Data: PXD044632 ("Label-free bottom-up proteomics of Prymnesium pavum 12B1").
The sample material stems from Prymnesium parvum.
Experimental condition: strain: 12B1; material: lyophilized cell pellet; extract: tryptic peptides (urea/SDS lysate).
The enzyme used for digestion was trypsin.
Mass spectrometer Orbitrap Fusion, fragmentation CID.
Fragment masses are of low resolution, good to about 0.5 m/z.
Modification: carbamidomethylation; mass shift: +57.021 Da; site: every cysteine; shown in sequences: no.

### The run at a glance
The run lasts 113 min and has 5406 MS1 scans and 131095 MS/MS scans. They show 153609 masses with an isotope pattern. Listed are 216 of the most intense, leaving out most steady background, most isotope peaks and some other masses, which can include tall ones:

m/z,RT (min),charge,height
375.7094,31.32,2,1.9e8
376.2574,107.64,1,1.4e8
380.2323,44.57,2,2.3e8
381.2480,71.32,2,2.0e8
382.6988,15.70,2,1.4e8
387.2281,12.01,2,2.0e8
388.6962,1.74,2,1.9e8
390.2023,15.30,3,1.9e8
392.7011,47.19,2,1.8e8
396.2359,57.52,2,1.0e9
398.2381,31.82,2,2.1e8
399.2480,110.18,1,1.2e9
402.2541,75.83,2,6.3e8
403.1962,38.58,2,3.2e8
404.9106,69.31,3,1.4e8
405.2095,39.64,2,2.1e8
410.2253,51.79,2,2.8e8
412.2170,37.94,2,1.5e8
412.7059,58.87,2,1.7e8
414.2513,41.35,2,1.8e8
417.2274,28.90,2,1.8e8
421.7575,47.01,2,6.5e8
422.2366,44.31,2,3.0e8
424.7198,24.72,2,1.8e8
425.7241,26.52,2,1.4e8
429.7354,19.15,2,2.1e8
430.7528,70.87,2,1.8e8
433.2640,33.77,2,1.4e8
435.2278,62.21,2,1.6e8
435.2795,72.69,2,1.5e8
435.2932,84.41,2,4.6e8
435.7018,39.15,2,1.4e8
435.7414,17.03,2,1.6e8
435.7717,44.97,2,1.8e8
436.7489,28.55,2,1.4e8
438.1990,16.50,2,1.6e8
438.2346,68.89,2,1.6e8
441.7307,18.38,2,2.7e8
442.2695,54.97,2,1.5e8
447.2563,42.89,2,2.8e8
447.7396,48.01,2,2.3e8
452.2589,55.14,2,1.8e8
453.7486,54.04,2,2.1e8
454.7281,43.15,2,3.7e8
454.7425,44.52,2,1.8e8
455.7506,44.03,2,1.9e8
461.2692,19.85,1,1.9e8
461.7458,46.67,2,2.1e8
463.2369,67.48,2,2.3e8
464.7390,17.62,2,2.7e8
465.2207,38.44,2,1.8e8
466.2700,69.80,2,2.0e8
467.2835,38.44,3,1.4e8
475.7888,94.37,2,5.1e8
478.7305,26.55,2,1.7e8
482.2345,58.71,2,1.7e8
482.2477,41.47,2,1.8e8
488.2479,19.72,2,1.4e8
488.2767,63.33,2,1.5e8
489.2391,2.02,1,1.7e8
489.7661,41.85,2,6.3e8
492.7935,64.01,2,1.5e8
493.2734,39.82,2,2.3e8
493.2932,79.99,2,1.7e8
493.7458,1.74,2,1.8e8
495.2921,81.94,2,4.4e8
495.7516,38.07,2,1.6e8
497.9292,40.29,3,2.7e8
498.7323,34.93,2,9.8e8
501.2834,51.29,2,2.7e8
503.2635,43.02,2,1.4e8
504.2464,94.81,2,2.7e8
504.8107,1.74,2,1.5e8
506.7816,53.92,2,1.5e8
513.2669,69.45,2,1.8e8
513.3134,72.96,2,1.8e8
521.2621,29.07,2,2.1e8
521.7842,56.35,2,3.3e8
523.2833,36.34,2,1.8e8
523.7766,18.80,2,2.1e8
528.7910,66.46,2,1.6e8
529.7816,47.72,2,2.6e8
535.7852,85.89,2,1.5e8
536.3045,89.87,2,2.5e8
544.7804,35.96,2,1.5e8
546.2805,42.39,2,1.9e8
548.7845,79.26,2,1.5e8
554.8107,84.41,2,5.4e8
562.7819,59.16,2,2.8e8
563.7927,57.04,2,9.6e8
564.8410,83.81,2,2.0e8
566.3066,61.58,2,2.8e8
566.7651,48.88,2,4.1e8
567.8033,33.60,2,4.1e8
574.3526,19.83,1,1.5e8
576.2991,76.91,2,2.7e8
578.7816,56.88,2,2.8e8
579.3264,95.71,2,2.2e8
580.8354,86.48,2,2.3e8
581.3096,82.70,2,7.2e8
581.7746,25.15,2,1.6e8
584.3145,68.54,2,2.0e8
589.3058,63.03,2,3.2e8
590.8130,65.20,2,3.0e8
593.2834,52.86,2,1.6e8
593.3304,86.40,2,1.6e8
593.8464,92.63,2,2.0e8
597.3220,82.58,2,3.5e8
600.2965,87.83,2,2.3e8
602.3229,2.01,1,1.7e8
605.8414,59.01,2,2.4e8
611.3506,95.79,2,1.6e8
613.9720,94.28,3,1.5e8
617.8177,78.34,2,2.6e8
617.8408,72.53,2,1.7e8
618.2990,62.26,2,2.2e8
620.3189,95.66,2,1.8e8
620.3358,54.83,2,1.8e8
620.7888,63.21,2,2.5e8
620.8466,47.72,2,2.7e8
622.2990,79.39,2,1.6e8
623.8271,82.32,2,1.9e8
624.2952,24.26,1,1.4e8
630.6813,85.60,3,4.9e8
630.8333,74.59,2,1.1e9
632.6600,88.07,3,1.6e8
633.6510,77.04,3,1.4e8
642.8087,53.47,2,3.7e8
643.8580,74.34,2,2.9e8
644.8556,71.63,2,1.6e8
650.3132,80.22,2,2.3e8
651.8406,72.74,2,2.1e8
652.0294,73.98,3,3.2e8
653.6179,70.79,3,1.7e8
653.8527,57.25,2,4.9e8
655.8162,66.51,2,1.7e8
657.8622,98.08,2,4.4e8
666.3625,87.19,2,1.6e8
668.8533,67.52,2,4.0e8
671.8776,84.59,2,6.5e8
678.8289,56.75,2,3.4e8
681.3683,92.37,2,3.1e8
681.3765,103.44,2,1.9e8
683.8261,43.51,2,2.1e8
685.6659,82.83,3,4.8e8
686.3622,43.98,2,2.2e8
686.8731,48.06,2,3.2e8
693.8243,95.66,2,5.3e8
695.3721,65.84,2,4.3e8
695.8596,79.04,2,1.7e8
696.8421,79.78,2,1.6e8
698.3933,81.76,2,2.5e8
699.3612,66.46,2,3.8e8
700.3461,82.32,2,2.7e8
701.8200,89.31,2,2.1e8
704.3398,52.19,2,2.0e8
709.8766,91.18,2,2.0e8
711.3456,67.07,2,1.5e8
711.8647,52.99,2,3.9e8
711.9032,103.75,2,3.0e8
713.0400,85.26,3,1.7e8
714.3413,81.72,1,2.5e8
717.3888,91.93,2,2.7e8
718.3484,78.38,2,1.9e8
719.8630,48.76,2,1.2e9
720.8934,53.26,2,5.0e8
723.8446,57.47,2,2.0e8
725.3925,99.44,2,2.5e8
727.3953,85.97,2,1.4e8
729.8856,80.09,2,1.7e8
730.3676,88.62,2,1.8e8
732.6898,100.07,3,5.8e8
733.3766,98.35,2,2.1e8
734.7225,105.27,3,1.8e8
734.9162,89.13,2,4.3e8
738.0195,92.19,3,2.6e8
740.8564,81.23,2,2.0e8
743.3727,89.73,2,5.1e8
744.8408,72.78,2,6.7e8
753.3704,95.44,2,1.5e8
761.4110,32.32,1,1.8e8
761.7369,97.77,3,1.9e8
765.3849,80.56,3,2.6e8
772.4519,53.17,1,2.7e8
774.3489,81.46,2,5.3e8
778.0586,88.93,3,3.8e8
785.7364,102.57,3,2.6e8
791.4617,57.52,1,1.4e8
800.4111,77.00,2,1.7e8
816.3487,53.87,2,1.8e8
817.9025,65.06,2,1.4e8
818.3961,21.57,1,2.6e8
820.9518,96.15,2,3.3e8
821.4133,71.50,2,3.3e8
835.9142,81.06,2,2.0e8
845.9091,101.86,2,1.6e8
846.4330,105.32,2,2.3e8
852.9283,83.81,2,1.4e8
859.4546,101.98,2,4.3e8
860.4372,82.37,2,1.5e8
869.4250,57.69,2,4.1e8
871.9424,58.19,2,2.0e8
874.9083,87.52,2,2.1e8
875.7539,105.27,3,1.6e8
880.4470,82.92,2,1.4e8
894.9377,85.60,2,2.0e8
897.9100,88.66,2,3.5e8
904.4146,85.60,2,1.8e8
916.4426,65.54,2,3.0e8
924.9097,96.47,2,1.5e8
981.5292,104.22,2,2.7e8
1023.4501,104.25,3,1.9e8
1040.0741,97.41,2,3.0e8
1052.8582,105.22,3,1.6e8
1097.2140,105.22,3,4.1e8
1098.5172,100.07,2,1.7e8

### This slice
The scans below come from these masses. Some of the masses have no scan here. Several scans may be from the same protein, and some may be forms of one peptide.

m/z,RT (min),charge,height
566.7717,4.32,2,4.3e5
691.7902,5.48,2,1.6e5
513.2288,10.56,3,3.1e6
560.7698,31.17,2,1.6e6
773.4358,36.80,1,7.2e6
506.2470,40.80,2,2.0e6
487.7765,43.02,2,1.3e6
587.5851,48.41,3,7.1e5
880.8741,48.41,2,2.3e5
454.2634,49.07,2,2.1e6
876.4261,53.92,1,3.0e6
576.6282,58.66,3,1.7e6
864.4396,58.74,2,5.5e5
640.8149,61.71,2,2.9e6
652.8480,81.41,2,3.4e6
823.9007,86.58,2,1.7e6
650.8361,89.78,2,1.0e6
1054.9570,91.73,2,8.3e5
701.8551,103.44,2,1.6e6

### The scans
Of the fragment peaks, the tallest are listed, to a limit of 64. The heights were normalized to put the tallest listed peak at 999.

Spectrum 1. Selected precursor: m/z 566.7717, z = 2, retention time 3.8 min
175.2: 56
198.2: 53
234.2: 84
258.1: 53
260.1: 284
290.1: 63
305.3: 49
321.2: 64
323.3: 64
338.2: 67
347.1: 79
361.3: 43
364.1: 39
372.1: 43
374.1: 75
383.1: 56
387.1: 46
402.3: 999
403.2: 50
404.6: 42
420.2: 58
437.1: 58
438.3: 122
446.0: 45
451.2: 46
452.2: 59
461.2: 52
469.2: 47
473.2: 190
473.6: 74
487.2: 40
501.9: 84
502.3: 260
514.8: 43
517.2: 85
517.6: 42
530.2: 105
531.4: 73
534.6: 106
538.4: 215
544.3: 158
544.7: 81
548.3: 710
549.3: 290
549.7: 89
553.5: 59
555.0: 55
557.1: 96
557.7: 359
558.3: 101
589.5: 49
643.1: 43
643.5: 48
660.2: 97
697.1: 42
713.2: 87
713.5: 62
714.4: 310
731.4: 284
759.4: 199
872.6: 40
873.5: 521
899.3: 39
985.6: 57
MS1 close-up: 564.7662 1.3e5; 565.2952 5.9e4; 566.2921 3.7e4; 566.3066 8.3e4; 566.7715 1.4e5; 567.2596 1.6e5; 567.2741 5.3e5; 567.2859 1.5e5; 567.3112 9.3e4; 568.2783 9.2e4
ID: VCNSQAAPASK
Posterior probability: 99%
From: Autophagy-related protein 27 (AB1Y20_017971, A0AB34JN66)
Fragment matches:
| m/z | ion |
|---|---|
| 234.2 | y2 |
| 260.1 | b2 |
| 305.3 | y3 |
| 374.1 | b3 |
| 402.3 | y4 |
| 403.2 | y4 M+1 |
| 461.2 | b4 |
| 473.2 | y5 |
| 517.2 | y10^2+ |
| 544.3 | y6 |
| 557.7 | prec-18^2+ |
| 660.2 | b6 |
| 714.4 | b7-17 |
| 731.4 | b7 |
| 759.4 | y8 |
| 873.5 | y9 |
| 899.3 | b9 |

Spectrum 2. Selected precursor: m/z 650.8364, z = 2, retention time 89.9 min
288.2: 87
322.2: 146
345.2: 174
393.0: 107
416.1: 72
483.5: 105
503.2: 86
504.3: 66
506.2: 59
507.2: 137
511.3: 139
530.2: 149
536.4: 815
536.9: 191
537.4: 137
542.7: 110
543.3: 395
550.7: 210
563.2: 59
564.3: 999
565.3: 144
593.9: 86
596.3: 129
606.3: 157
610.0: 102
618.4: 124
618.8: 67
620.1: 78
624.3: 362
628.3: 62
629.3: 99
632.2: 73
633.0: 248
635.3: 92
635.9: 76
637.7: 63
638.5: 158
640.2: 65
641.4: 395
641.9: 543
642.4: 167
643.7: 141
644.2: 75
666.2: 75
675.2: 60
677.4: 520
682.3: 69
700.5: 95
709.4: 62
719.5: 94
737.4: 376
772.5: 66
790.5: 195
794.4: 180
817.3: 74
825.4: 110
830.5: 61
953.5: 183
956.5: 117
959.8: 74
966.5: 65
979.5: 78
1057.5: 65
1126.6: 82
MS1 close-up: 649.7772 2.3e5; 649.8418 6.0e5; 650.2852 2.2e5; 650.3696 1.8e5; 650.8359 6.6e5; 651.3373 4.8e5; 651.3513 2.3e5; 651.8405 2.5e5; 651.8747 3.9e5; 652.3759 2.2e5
ID: LSM[Oxidation]YLLGNAFR
Posterior probability: 99%
From: Uncharacterized protein (AB1Y20_001536, A0AB34KCB0)
Fragment matches:
| m/z | ion |
|---|---|
| 322.2 | y2 |
| 507.2 | y4 |
| 511.3 | b4 |
| 550.7 | y9^2+ |
| 564.3 | y5 |
| 565.3 | y5 M+1 |
| 596.3 | a5 |
| 606.3 | b5-18 |
| 624.3 | b5 |
| 641.9 | prec-18^2+ |
| 677.4 | y6 |
| 709.4 | a6 |
| 737.4 | b6 |
| 772.5 | y7-18 |
| 790.5 | y7 |
| 794.4 | b7 |
| 953.5 | y8 |
| 979.5 | b9 |
| 1126.6 | b10 |

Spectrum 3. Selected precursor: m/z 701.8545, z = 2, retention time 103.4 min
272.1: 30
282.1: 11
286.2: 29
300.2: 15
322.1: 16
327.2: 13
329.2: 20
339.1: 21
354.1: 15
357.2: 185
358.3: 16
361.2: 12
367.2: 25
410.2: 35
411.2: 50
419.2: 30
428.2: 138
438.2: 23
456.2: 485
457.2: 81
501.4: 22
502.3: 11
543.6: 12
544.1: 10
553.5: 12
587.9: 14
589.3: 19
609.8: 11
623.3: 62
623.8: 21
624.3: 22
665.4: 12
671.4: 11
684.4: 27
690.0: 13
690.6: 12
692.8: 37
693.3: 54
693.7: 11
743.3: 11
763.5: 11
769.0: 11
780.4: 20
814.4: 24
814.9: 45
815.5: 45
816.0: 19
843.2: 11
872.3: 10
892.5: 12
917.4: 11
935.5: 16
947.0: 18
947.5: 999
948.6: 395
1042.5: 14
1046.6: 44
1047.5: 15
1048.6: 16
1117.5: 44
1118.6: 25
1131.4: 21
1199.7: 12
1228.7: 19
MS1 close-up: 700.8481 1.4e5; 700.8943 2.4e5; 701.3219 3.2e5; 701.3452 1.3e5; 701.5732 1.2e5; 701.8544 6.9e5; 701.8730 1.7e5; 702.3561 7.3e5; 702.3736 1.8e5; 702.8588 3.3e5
ID: GVEAVPNIDFWR
Posterior probability: 99%
From: Autophagy-related protein 27 (AB1Y20_017971, A0AB34JN66)
Fragment matches:
| m/z | ion |
|---|---|
| 286.2 | b3 |
| 329.2 | a4 |
| 339.1 | b4-18 |
| 357.2 | b4 |
| 358.3 | b4 M+1 |
| 428.2 | a5 |
| 438.2 | b5-18 |
| 456.2 | b5 |
| 457.2 | b5 M+1 |
| 623.3 | y4 |
| 623.8 | y10^2+ |
| 692.8 | prec-18^2+ |
| 947.5 | y7 |
| 948.6 | y7 M+1 |
| 1046.6 | y8 |
| 1047.5 | y8 M+1 |
| 1117.5 | y9 |
| 1118.6 | y9 M+1 |

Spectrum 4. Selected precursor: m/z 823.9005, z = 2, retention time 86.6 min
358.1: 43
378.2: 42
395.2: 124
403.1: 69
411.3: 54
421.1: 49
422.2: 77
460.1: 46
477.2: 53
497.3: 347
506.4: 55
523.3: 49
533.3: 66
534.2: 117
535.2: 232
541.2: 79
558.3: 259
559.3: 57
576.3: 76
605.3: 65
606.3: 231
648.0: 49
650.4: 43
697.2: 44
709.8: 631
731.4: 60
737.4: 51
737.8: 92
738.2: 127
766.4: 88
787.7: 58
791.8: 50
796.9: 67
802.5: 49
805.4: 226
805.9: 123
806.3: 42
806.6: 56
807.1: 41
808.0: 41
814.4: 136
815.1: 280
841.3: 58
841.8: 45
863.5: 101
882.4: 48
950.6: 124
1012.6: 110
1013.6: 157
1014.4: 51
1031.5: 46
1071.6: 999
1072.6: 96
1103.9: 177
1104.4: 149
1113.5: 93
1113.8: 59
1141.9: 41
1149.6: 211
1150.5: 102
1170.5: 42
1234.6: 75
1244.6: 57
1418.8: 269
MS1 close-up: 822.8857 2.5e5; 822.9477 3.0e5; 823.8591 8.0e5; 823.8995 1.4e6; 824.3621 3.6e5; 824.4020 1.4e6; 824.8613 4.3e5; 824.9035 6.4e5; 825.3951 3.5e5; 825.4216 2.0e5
ID: NNPSYPVELEESLR
Posterior probability: 90%
From: Sugar phosphate phosphatase (AB1Y20_018980, A0AB34JPQ9)
Fragment matches:
| m/z | ion |
|---|---|
| 358.1 | y3-17 |
| 395.2 | b4-18 |
| 558.3 | b5-18 |
| 576.3 | b5 |
| 709.8 | y12^2+ |
| 815.1 | prec-18^2+ |
| 1071.6 | y9 |
| 1072.6 | y9 M+1 |
| 1234.6 | y10 |
| 1244.6 | a11 |
| 1418.8 | y12 |

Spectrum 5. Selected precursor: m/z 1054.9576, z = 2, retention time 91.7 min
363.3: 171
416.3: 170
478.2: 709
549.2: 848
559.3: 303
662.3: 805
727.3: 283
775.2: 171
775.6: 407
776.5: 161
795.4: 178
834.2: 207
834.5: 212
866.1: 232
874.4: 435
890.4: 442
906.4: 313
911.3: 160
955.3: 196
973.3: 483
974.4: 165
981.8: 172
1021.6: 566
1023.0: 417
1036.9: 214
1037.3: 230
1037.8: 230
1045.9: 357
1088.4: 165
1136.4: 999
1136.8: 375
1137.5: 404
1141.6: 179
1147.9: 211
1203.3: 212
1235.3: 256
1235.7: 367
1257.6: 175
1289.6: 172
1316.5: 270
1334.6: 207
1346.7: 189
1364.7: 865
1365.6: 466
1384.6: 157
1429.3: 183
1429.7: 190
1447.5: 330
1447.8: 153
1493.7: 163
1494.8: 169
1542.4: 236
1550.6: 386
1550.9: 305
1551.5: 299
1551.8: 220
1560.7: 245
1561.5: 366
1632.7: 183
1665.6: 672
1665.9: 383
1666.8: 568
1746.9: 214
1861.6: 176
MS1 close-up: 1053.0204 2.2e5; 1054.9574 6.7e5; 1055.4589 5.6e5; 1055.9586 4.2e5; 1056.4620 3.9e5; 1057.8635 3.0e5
ID: ASEGVDGEEVDDMLLADDTK
Posterior probability: 99%
From: Sugar phosphate phosphatase (AB1Y20_018980, A0AB34JPQ9)
Fragment matches:
| m/z | ion |
|---|---|
| 363.3 | y3 |
| 416.3 | a5 |
| 478.2 | y4 |
| 549.2 | y5 |
| 559.3 | b6 |
| 662.3 | y6 |
| 727.3 | b8-18 |
| 775.6 | y7 |
| 776.5 | y7 M+1 |
| 874.4 | b9 |
| 906.4 | y8 |
| 911.3 | y17^2+ |
| 955.3 | b10-18 |
| 973.3 | b10 |
| 974.4 | b10 M+1 |
| 1021.6 | y9 |
| 1045.9 | prec-18^2+ |
| 1088.4 | b11 |
| 1136.4 | y10 |
| 1203.3 | b12 |
| 1235.7 | y11 |
| 1316.5 | b13-18 |
| 1334.6 | b13 |
| 1364.7 | y12 |
| 1365.6 | y12 M+1 |
| 1429.7 | b14-18 |
| 1447.5 | b14 |
| 1493.7 | y13 |
| 1494.8 | y13 M+1 |
| 1550.6 | y14 |
| 1560.7 | b15 |
| 1665.6 | y15 |
| 1746.9 | b17 or y16-18 |
| 1861.6 | b18 |

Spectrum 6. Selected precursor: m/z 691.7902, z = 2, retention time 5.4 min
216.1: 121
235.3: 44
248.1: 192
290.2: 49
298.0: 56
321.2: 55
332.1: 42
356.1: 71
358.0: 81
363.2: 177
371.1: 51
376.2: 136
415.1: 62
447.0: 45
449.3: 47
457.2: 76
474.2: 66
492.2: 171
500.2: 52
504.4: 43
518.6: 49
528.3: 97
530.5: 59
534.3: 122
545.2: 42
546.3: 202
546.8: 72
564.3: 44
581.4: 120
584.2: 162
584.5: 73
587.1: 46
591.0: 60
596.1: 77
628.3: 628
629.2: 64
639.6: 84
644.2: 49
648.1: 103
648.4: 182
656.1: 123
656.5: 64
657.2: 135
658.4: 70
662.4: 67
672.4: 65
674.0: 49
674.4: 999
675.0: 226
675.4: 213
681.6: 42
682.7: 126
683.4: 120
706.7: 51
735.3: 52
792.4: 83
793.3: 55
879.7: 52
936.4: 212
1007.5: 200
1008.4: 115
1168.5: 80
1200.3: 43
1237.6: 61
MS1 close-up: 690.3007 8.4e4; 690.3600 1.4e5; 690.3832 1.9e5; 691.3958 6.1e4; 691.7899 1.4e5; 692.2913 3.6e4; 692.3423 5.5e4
ID: SQCAGSGSNCQVK
Posterior probability: 99%
From: Uncharacterized protein (AB1Y20_001536, A0AB34KCB0)
Fragment matches:
| m/z | ion |
|---|---|
| 216.1 | b2 |
| 358.0 | b3-18 |
| 376.2 | b3 |
| 447.0 | b4 |
| 534.3 | y4 |
| 584.2 | y11^2+ |
| 648.1 | b7 or y12^2+ |
| 682.7 | prec-18^2+ |
| 792.4 | y7 |
| 793.3 | y7 M+1 |
| 936.4 | y9 |
| 1007.5 | y10 |
| 1008.4 | y10 M+1 |

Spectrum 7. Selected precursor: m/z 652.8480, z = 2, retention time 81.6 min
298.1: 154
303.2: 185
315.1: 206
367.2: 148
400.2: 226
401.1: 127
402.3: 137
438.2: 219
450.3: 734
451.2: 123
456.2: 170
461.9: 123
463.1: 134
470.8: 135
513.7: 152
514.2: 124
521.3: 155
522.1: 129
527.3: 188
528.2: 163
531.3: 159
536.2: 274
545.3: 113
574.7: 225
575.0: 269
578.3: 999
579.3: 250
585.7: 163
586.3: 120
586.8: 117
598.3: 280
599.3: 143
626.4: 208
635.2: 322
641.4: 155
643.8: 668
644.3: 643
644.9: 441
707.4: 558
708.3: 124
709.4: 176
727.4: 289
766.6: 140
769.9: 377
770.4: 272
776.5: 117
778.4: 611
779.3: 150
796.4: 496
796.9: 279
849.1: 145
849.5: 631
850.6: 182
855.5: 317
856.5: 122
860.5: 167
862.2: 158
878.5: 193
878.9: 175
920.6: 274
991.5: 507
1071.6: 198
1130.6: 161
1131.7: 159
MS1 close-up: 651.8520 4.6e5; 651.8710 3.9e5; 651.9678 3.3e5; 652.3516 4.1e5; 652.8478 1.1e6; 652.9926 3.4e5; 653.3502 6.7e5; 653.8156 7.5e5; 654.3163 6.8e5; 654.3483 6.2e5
ID: LASLAAAEGAFQR
Posterior probability: 99%
From: Sugar phosphate phosphatase (AB1Y20_018980, A0AB34JPQ9)
Fragment matches:
| m/z | ion |
|---|---|
| 303.2 | y2 |
| 367.2 | b4-18 |
| 438.2 | b5-18 |
| 450.3 | y3 |
| 451.2 | y3 M+1 |
| 456.2 | b5 |
| 521.3 | y4 |
| 527.3 | b6 |
| 578.3 | y5 |
| 579.3 | y5 M+1 |
| 643.8 | prec-18^2+ |
| 707.4 | y6 |
| 708.3 | y6 M+1 |
| 709.4 | b8-18 |
| 727.4 | b8 |
| 778.4 | y7 |
| 779.3 | y7 M+1 |
| 849.5 | y8 |
| 850.6 | y8 M+1 |
| 855.5 | b10 |
| 856.5 | b10 M+1 |
| 920.6 | y9 |
| 1130.6 | b12 |

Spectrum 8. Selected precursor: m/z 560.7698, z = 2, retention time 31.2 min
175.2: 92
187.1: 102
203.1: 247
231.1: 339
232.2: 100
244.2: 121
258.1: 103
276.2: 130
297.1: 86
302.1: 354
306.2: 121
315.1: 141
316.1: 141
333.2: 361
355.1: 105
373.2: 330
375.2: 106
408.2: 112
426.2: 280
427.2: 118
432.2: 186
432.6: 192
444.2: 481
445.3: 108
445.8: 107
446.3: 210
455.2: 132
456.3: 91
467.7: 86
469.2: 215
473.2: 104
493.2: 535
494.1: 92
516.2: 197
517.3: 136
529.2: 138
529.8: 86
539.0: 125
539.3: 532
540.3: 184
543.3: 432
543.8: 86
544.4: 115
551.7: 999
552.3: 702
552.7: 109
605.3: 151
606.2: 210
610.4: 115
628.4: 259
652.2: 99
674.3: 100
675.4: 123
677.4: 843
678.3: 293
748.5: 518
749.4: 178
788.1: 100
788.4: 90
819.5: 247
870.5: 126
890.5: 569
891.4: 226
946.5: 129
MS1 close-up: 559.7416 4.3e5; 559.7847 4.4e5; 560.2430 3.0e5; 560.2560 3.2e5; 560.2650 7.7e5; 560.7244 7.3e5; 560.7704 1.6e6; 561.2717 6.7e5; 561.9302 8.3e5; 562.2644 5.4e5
ID: TEAAALACGTR
Posterior probability: 99%
From: WW domain-containing protein (AB1Y20_010417, A0AB34IRE8)
Fragment matches:
| m/z | ion |
|---|---|
| 175.2 | y1 |
| 203.1 | a2 |
| 231.1 | b2 |
| 276.2 | y2 |
| 302.1 | b3 |
| 333.2 | y3 |
| 373.2 | b4 |
| 426.2 | b5-18 |
| 444.2 | b5 |
| 445.3 | b5 M+1 |
| 445.8 | y9^2+ |
| 493.2 | y4 |
| 494.1 | y4 M+1 |
| 539.3 | b6-18 |
| 540.3 | b6-18 M+1 |
| 551.7 | prec-18^2+ |
| 610.4 | b7-18 |
| 628.4 | b7 |
| 677.4 | y6 |
| 678.3 | y6 M+1 |
| 748.5 | y7 |
| 749.4 | y7 M+1 |
| 788.4 | b8 |
| 819.5 | y8 |
| 890.5 | y9 |
| 891.4 | y9 M+1 |
| 946.5 | b10 |

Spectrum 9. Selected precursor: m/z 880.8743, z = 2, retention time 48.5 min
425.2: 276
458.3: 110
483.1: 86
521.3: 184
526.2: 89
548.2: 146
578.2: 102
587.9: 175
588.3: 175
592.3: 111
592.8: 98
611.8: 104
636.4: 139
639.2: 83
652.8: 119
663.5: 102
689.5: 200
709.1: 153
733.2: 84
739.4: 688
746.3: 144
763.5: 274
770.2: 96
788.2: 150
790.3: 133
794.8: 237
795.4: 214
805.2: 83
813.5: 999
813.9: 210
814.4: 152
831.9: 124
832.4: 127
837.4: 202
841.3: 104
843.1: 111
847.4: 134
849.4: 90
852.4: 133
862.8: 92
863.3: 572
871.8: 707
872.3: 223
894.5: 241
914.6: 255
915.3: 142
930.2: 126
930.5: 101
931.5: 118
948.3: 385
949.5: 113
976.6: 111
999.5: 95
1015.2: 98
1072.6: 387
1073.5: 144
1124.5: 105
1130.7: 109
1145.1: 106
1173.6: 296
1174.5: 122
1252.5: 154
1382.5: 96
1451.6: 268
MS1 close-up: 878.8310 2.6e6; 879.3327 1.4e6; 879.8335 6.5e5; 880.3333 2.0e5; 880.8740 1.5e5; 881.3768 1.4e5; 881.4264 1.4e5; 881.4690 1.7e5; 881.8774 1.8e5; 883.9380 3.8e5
ID: GDHDYTGTTPGGYTYR
Posterior probability: 99%
From: Autophagy-related protein 27 (AB1Y20_017971, A0AB34JN66)
Fragment matches:
| m/z | ion |
|---|---|
| 425.2 | b4 |
| 588.3 | b5 |
| 689.5 | b6 |
| 746.3 | b7 |
| 813.5 | y7 |
| 847.4 | b8 |
| 852.4 | y15^2+ |
| 871.8 | prec-18^2+ |
| 914.6 | y8 |
| 930.5 | b9-18 |
| 948.3 | b9 |
| 949.5 | b9 M+1 |
| 1072.6 | y10 |
| 1073.5 | y10 M+1 |
| 1173.6 | y11 |
| 1174.5 | y11 M+1 |
| 1451.6 | y13 |

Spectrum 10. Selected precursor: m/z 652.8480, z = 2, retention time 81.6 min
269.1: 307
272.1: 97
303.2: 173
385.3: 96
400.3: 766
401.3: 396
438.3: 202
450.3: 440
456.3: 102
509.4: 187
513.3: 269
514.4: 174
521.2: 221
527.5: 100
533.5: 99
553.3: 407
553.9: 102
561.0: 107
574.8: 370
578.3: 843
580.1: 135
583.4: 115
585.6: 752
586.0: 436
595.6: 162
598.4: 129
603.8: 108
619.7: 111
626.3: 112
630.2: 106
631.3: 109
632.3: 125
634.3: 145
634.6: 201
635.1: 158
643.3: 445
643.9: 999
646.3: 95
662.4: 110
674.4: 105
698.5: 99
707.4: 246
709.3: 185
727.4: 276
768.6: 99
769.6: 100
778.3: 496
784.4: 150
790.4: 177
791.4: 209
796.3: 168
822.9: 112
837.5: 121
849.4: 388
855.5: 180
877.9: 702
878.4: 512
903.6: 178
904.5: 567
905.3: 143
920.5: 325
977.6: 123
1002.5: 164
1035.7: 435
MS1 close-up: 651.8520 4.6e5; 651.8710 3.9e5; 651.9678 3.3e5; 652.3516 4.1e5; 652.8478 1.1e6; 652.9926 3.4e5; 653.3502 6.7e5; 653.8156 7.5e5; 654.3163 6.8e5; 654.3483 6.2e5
Same precursor as scan 7 and at about the same time. Recurring here: that scan's y2, y3, y4, y5, y6, y7, y8 and y9.
ID: LASLAAAEGAFQR
Posterior probability: 99%
From: Sugar phosphate phosphatase (AB1Y20_018980, A0AB34JPQ9)
Fragment matches:
| m/z | ion |
|---|---|
| 272.1 | b3 |
| 303.2 | y2 |
| 385.3 | b4 |
| 438.3 | b5-18 |
| 450.3 | y3 |
| 456.3 | b5 |
| 509.4 | b6-18 |
| 521.2 | y4 |
| 561.0 | y11^2+ |
| 578.3 | y5 |
| 598.4 | b7 |
| 643.9 | prec-18^2+ |
| 707.4 | y6 |
| 709.3 | b8-18 |
| 727.4 | b8 |
| 778.3 | y7 |
| 784.4 | b9 |
| 837.5 | b10-18 |
| 849.4 | y8 |
| 855.5 | b10 |
| 920.5 | y9 |
| 1002.5 | b11 |

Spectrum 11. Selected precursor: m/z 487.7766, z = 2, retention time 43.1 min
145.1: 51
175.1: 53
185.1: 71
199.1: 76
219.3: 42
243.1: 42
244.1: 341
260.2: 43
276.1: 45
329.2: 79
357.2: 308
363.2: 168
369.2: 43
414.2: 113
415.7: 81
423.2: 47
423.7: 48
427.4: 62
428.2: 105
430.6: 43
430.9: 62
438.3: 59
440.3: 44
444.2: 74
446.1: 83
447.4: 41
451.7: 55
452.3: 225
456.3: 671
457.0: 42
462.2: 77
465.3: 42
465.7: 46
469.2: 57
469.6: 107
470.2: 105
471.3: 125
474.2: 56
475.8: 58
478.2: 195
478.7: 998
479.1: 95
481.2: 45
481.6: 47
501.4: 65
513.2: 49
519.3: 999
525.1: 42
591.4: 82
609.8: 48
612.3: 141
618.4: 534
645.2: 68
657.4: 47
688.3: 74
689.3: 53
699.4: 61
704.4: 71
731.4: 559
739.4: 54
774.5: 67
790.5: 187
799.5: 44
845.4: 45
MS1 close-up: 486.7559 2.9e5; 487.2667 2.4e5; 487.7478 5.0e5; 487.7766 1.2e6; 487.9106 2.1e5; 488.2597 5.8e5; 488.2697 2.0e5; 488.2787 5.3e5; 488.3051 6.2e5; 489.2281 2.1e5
ID: SGVLVGVSEK
Posterior probability: 99%
From: Sugar phosphate phosphatase (AB1Y20_018980, A0AB34JPQ9)
Fragment matches:
| m/z | ion |
|---|---|
| 145.1 | b2 |
| 244.1 | b3 |
| 276.1 | y2 |
| 329.2 | a4 |
| 357.2 | b4 |
| 363.2 | y3 |
| 415.7 | y8^2+ |
| 428.2 | a5 |
| 438.3 | b5-18 |
| 456.3 | b5 |
| 462.2 | y4 |
| 478.7 | prec-18^2+ |
| 513.2 | b6 |
| 519.3 | y5 |
| 612.3 | b7 |
| 618.4 | y6 |
| 699.4 | b8 |
| 731.4 | y7 |

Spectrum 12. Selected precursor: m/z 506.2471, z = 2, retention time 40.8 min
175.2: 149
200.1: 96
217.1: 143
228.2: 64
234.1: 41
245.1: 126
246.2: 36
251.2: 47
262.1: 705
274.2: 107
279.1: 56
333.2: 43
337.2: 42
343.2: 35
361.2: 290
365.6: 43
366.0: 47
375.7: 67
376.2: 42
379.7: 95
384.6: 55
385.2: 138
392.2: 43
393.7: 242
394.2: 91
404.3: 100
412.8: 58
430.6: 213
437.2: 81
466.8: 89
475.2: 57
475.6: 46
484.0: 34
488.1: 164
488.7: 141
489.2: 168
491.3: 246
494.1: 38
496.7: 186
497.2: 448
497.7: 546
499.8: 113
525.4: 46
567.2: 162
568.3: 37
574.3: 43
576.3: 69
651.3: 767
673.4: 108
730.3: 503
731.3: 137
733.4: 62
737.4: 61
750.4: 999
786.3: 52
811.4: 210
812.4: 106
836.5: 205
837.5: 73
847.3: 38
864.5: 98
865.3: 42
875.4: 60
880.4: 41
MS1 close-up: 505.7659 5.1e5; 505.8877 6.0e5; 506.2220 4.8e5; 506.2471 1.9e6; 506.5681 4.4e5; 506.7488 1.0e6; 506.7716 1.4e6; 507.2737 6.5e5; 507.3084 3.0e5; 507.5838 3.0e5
ID: FNVCSGTVK
Posterior probability: 99%
From: Autophagy-related protein 27 (AB1Y20_017971, A0AB34JN66)
Fragment matches:
| m/z | ion |
|---|---|
| 228.2 | y2-18 |
| 234.1 | a2 |
| 245.1 | b2-17 |
| 262.1 | b2 |
| 333.2 | a3 |
| 343.2 | b3-18 |
| 361.2 | b3 |
| 375.7 | y7^2+ |
| 404.3 | y4 |
| 491.3 | y5 |
| 497.7 | prec-18^2+ |
| 651.3 | y6 |
| 733.4 | y7-17 |
| 750.4 | y7 |
| 864.5 | y8 |

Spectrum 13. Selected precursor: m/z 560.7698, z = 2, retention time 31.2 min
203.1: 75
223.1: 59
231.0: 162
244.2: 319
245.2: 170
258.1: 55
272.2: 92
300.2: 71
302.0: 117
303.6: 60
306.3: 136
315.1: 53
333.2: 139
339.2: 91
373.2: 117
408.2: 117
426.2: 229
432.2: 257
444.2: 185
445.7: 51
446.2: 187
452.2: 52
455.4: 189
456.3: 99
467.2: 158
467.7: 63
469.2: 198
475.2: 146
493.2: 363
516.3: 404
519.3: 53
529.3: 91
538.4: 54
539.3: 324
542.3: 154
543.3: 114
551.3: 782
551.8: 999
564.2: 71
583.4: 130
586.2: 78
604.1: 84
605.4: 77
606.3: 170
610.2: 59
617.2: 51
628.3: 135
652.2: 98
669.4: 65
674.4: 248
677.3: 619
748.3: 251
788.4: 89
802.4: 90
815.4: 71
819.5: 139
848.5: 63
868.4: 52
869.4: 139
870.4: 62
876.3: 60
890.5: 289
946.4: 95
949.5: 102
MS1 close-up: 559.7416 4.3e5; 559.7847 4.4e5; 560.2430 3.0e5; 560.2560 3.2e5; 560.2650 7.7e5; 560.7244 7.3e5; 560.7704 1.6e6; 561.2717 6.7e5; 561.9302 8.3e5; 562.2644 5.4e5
The same precursor as scan 8 and at about the same time. Shared peaks include scan 8's b10, y3, y4, y6, y7, y8, y9 and y9^2+.
ID: TEAAALACGTR
Posterior probability: 99%
From: WW domain-containing protein (AB1Y20_010417, A0AB34IRE8)
Fragment matches:
| m/z | ion |
|---|---|
| 203.1 | a2 |
| 231.0 | b2 |
| 258.1 | y2-18 |
| 302.0 | b3 |
| 315.1 | y3-18 |
| 333.2 | y3 |
| 339.2 | y6^2+ |
| 373.2 | b4 |
| 426.2 | b5-18 |
| 444.2 | b5 |
| 445.7 | y9^2+ |
| 475.2 | y4-18 |
| 493.2 | y4 |
| 529.3 | a6 |
| 539.3 | b6-18 |
| 551.8 | prec-18^2+ |
| 564.2 | y5 |
| 628.3 | b7 |
| 677.3 | y6 |
| 748.3 | y7 |
| 788.4 | b8 |
| 802.4 | y8-17 |
| 819.5 | y8 |
| 890.5 | y9 |
| 946.4 | b10 |

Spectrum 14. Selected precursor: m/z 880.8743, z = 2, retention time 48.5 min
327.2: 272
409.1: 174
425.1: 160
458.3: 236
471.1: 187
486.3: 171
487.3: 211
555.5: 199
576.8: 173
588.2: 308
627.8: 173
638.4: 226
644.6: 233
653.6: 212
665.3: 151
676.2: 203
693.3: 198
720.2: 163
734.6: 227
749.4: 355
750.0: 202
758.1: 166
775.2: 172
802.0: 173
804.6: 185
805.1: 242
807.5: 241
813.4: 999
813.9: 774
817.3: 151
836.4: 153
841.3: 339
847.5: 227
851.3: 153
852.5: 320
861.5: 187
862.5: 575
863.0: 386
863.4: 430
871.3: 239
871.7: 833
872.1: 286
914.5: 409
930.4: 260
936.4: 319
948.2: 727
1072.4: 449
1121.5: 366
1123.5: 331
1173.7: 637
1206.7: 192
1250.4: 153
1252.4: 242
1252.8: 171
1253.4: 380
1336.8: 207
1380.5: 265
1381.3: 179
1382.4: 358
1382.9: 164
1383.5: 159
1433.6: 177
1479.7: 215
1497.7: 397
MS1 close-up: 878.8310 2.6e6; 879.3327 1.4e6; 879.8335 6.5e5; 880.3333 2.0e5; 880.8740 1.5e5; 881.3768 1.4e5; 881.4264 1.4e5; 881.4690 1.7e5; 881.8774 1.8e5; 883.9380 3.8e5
Same precursor as scan 9 and at about the same time. Shared peaks include scan 9's b5, b8, b9, y7, y8, y10, y11 and y15^2+.
ID: GDHDYTGTTPGGYTYR
Posterior probability: 90%
From: Autophagy-related protein 27 (AB1Y20_017971, A0AB34JN66)
Fragment matches:
| m/z | ion |
|---|---|
| 425.1 | b4 |
| 588.2 | b5 |
| 813.4 | y7 |
| 847.5 | b8 |
| 852.5 | y15^2+ |
| 871.7 | prec-18^2+ |
| 914.5 | y8 |
| 930.4 | b9-18 |
| 948.2 | b9 |
| 1072.4 | y10 |
| 1173.7 | y11 |
| 1336.8 | y12 |
| 1433.6 | y13-18 |

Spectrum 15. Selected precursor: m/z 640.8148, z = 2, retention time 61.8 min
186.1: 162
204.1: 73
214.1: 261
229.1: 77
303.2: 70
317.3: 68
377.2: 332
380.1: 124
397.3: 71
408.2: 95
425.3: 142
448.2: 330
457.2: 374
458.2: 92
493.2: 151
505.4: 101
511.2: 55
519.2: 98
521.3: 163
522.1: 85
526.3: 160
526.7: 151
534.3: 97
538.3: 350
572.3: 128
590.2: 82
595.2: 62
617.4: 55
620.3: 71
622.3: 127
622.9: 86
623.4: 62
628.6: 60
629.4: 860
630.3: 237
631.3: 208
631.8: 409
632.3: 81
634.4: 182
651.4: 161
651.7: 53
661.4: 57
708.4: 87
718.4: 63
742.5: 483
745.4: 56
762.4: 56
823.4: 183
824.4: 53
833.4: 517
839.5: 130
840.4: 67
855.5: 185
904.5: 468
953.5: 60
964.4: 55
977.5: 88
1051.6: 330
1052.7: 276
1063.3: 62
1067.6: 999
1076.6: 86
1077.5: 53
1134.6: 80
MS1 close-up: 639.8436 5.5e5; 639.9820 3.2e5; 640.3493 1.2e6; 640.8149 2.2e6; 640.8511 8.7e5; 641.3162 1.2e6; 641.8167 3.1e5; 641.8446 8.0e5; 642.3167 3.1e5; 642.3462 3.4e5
ID: NVYAGDAAAMVAK
Posterior probability: 99%
From: Activator of Hsp90 ATPase AHSA1-like N-terminal domain-containing protein (AB1Y20_003076, A0AB34JAZ9)
Fragment matches:
| m/z | ion |
|---|---|
| 186.1 | a2 |
| 214.1 | b2 |
| 317.3 | y3 |
| 377.2 | b3 |
| 448.2 | b4 or y4 |
| 505.4 | b5 |
| 519.2 | y5 |
| 534.3 | y11^2+ |
| 620.3 | b6 |
| 631.8 | prec-18^2+ |
| 661.4 | y7 |
| 745.4 | b8-17 |
| 762.4 | b8 |
| 833.4 | y9 |
| 904.5 | y10 |
| 964.4 | b10 |
| 1067.6 | y11 |
| 1134.6 | b12 |

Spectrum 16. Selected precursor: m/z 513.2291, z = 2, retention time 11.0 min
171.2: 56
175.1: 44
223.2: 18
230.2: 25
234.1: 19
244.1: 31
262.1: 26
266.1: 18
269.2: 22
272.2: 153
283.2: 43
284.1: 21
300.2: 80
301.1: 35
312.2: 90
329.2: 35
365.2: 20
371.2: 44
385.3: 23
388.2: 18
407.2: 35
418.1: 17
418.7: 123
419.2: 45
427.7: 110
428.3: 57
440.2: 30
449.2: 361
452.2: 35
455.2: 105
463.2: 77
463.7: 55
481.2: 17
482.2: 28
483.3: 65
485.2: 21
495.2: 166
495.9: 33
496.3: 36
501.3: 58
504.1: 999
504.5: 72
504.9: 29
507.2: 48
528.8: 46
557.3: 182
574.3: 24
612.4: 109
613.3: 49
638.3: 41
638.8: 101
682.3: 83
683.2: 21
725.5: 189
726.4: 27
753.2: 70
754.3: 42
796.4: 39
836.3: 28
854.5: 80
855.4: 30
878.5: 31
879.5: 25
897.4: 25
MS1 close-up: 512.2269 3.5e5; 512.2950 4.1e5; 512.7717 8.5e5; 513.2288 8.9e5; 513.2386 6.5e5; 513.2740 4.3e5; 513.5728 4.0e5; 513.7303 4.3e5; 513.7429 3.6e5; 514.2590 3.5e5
ID: GATASDASMSK
Posterior probability: 99%
From: Activator of Hsp90 ATPase AHSA1-like N-terminal domain-containing protein (AB1Y20_003076, A0AB34JAZ9)
Fragment matches:
| m/z | ion |
|---|---|
| 230.2 | b3 |
| 234.1 | y2 |
| 283.2 | b4-18 |
| 365.2 | y3 |
| 388.2 | b5 |
| 449.2 | y9^2+ |
| 452.2 | y4 |
| 485.2 | b6-18 |
| 504.1 | prec-18^2+ |
| 574.3 | b7 |
| 638.3 | y6 |
| 725.5 | y7 |
| 726.4 | y7 M+1 |
| 796.4 | y8 |
| 897.4 | y9 |

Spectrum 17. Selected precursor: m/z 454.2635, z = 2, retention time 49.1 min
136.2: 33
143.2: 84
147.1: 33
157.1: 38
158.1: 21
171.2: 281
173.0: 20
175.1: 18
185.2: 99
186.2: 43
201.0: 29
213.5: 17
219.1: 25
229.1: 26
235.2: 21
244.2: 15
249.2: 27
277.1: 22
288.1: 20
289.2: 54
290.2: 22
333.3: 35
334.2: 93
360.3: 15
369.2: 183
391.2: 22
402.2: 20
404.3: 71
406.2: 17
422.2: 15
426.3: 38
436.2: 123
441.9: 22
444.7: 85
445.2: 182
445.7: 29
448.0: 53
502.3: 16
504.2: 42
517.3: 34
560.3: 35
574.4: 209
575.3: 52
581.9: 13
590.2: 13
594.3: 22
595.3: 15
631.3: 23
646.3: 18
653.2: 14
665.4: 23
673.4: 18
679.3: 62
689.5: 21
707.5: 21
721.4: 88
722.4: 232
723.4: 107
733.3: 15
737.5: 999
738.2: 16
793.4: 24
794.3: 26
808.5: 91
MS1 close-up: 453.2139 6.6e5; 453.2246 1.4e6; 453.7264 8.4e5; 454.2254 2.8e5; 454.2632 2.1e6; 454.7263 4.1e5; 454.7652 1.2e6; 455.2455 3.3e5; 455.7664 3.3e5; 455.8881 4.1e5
ID: VAYGIASVK
Posterior probability: 99%
From: Autophagy-related protein 27 (AB1Y20_017971, A0AB34JN66)
Fragment matches:
| m/z | ion |
|---|---|
| 136.2 | Imm-Y |
| 143.2 | a2 |
| 147.1 | y1 |
| 171.2 | b2 |
| 229.1 | y2-17 |
| 333.3 | y3 |
| 334.2 | b3 |
| 369.2 | y7^2+ |
| 391.2 | b4 |
| 404.3 | y4 |
| 445.2 | prec-18^2+ |
| 504.2 | b5 |
| 517.3 | y5 |
| 574.4 | y6 |
| 737.5 | y7 |
| 808.5 | y8 |

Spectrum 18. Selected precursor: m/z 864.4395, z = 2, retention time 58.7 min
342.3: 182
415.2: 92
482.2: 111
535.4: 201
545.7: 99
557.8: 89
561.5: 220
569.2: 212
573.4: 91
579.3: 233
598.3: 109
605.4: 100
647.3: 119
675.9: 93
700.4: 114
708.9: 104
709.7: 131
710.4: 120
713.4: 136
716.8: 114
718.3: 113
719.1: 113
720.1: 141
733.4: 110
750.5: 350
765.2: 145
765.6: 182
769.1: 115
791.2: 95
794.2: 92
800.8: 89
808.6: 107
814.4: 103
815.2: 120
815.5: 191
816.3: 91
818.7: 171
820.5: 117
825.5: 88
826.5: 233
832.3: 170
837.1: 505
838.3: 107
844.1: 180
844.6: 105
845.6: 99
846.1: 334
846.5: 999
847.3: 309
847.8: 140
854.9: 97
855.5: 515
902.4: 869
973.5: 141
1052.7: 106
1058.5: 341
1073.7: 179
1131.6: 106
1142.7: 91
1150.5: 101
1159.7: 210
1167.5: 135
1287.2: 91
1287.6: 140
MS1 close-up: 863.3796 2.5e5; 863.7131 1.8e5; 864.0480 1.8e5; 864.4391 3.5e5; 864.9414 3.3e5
ID: LDLVQTGVPEDEKER
Posterior probability: 99%
From: Activator of Hsp90 ATPase AHSA1-like N-terminal domain-containing protein (AB1Y20_003076, A0AB34JAZ9)
Fragment matches:
| m/z | ion |
|---|---|
| 342.3 | b3 |
| 415.2 | y3-17 |
| 561.5 | y4 |
| 569.2 | b5 |
| 710.4 | b7-17 |
| 750.5 | y13^2+ |
| 826.5 | b8 |
| 855.5 | prec-18^2+ |
| 902.4 | y7 |
| 1052.7 | b10 |
| 1058.5 | y9 |
| 1150.5 | b11-17 |
| 1159.7 | y10 |
| 1167.5 | b11 |
| 1287.6 | y11 |

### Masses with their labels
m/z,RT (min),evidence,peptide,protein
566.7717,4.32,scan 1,VCNSQAAPASK,Autophagy-related protein 27 (A0AB34JN66)
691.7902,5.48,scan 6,SQCAGSGSNCQVK,Uncharacterized protein (A0AB34KCB0)
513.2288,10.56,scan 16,GATASDASMSK,Activator of Hsp90 ATPase AHSA1-like N-terminal domain-containing protein (A0AB34JAZ9)
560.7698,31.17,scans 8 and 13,TEAAALACGTR,WW domain-containing protein (A0AB34IRE8)
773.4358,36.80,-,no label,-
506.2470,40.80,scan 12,FNVCSGTVK,Autophagy-related protein 27 (A0AB34JN66)
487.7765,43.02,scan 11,SGVLVGVSEK,Sugar phosphate phosphatase (A0AB34JPQ9)
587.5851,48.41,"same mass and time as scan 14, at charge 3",GDHDYTGTTPGGYTYR,Autophagy-related protein 27 (A0AB34JN66)
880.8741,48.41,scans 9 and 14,GDHDYTGTTPGGYTYR,Autophagy-related protein 27 (A0AB34JN66)
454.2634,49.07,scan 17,VAYGIASVK,Autophagy-related protein 27 (A0AB34JN66)
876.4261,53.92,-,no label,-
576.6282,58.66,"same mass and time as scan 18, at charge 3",LDLVQTGVPEDEKER,Activator of Hsp90 ATPase AHSA1-like N-terminal domain-containing protein (A0AB34JAZ9)
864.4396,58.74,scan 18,LDLVQTGVPEDEKER,Activator of Hsp90 ATPase AHSA1-like N-terminal domain-containing protein (A0AB34JAZ9)
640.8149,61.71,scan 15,NVYAGDAAAMVAK,Activator of Hsp90 ATPase AHSA1-like N-terminal domain-containing protein (A0AB34JAZ9)
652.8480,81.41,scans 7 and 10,LASLAAAEGAFQR,Sugar phosphate phosphatase (A0AB34JPQ9)
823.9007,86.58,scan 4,NNPSYPVELEESLR,Sugar phosphate phosphatase (A0AB34JPQ9)
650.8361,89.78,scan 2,LSM[Oxidation]YLLGNAFR,Uncharacterized protein (A0AB34KCB0)
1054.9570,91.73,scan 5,ASEGVDGEEVDDMLLADDTK,Sugar phosphate phosphatase (A0AB34JPQ9)
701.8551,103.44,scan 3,GVEAVPNIDFWR,Autophagy-related protein 27 (A0AB34JN66)

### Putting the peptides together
- Scans 1, 3, 9, 12, 14 and 17: 5 peptides of Autophagy-related protein 27 (AB1Y20_017971, A0AB34JN66). These scans cover residues 65-100, 228-239 and 258-266 of its 275 residues.
- Scans 2 and 6: 2 peptides of Uncharacterized protein (AB1Y20_001536, A0AB34KCB0). These scans cover residues 136-148 and 160-170 of its 253 residues.
- Scans 4, 5, 7, 10 and 11: 4 peptides of Sugar phosphate phosphatase (AB1Y20_018980, A0AB34JPQ9). These scans cover residues 46-59, 130-142, 183-202 and 365-374 of its 400 residues.
- Scans 15, 16 and 18: 3 peptides of Activator of Hsp90 ATPase AHSA1-like N-terminal domain-containing protein (AB1Y20_003076, A0AB34JAZ9). These scans cover residues 165-177, 226-236 and 298-312 of its 335 residues.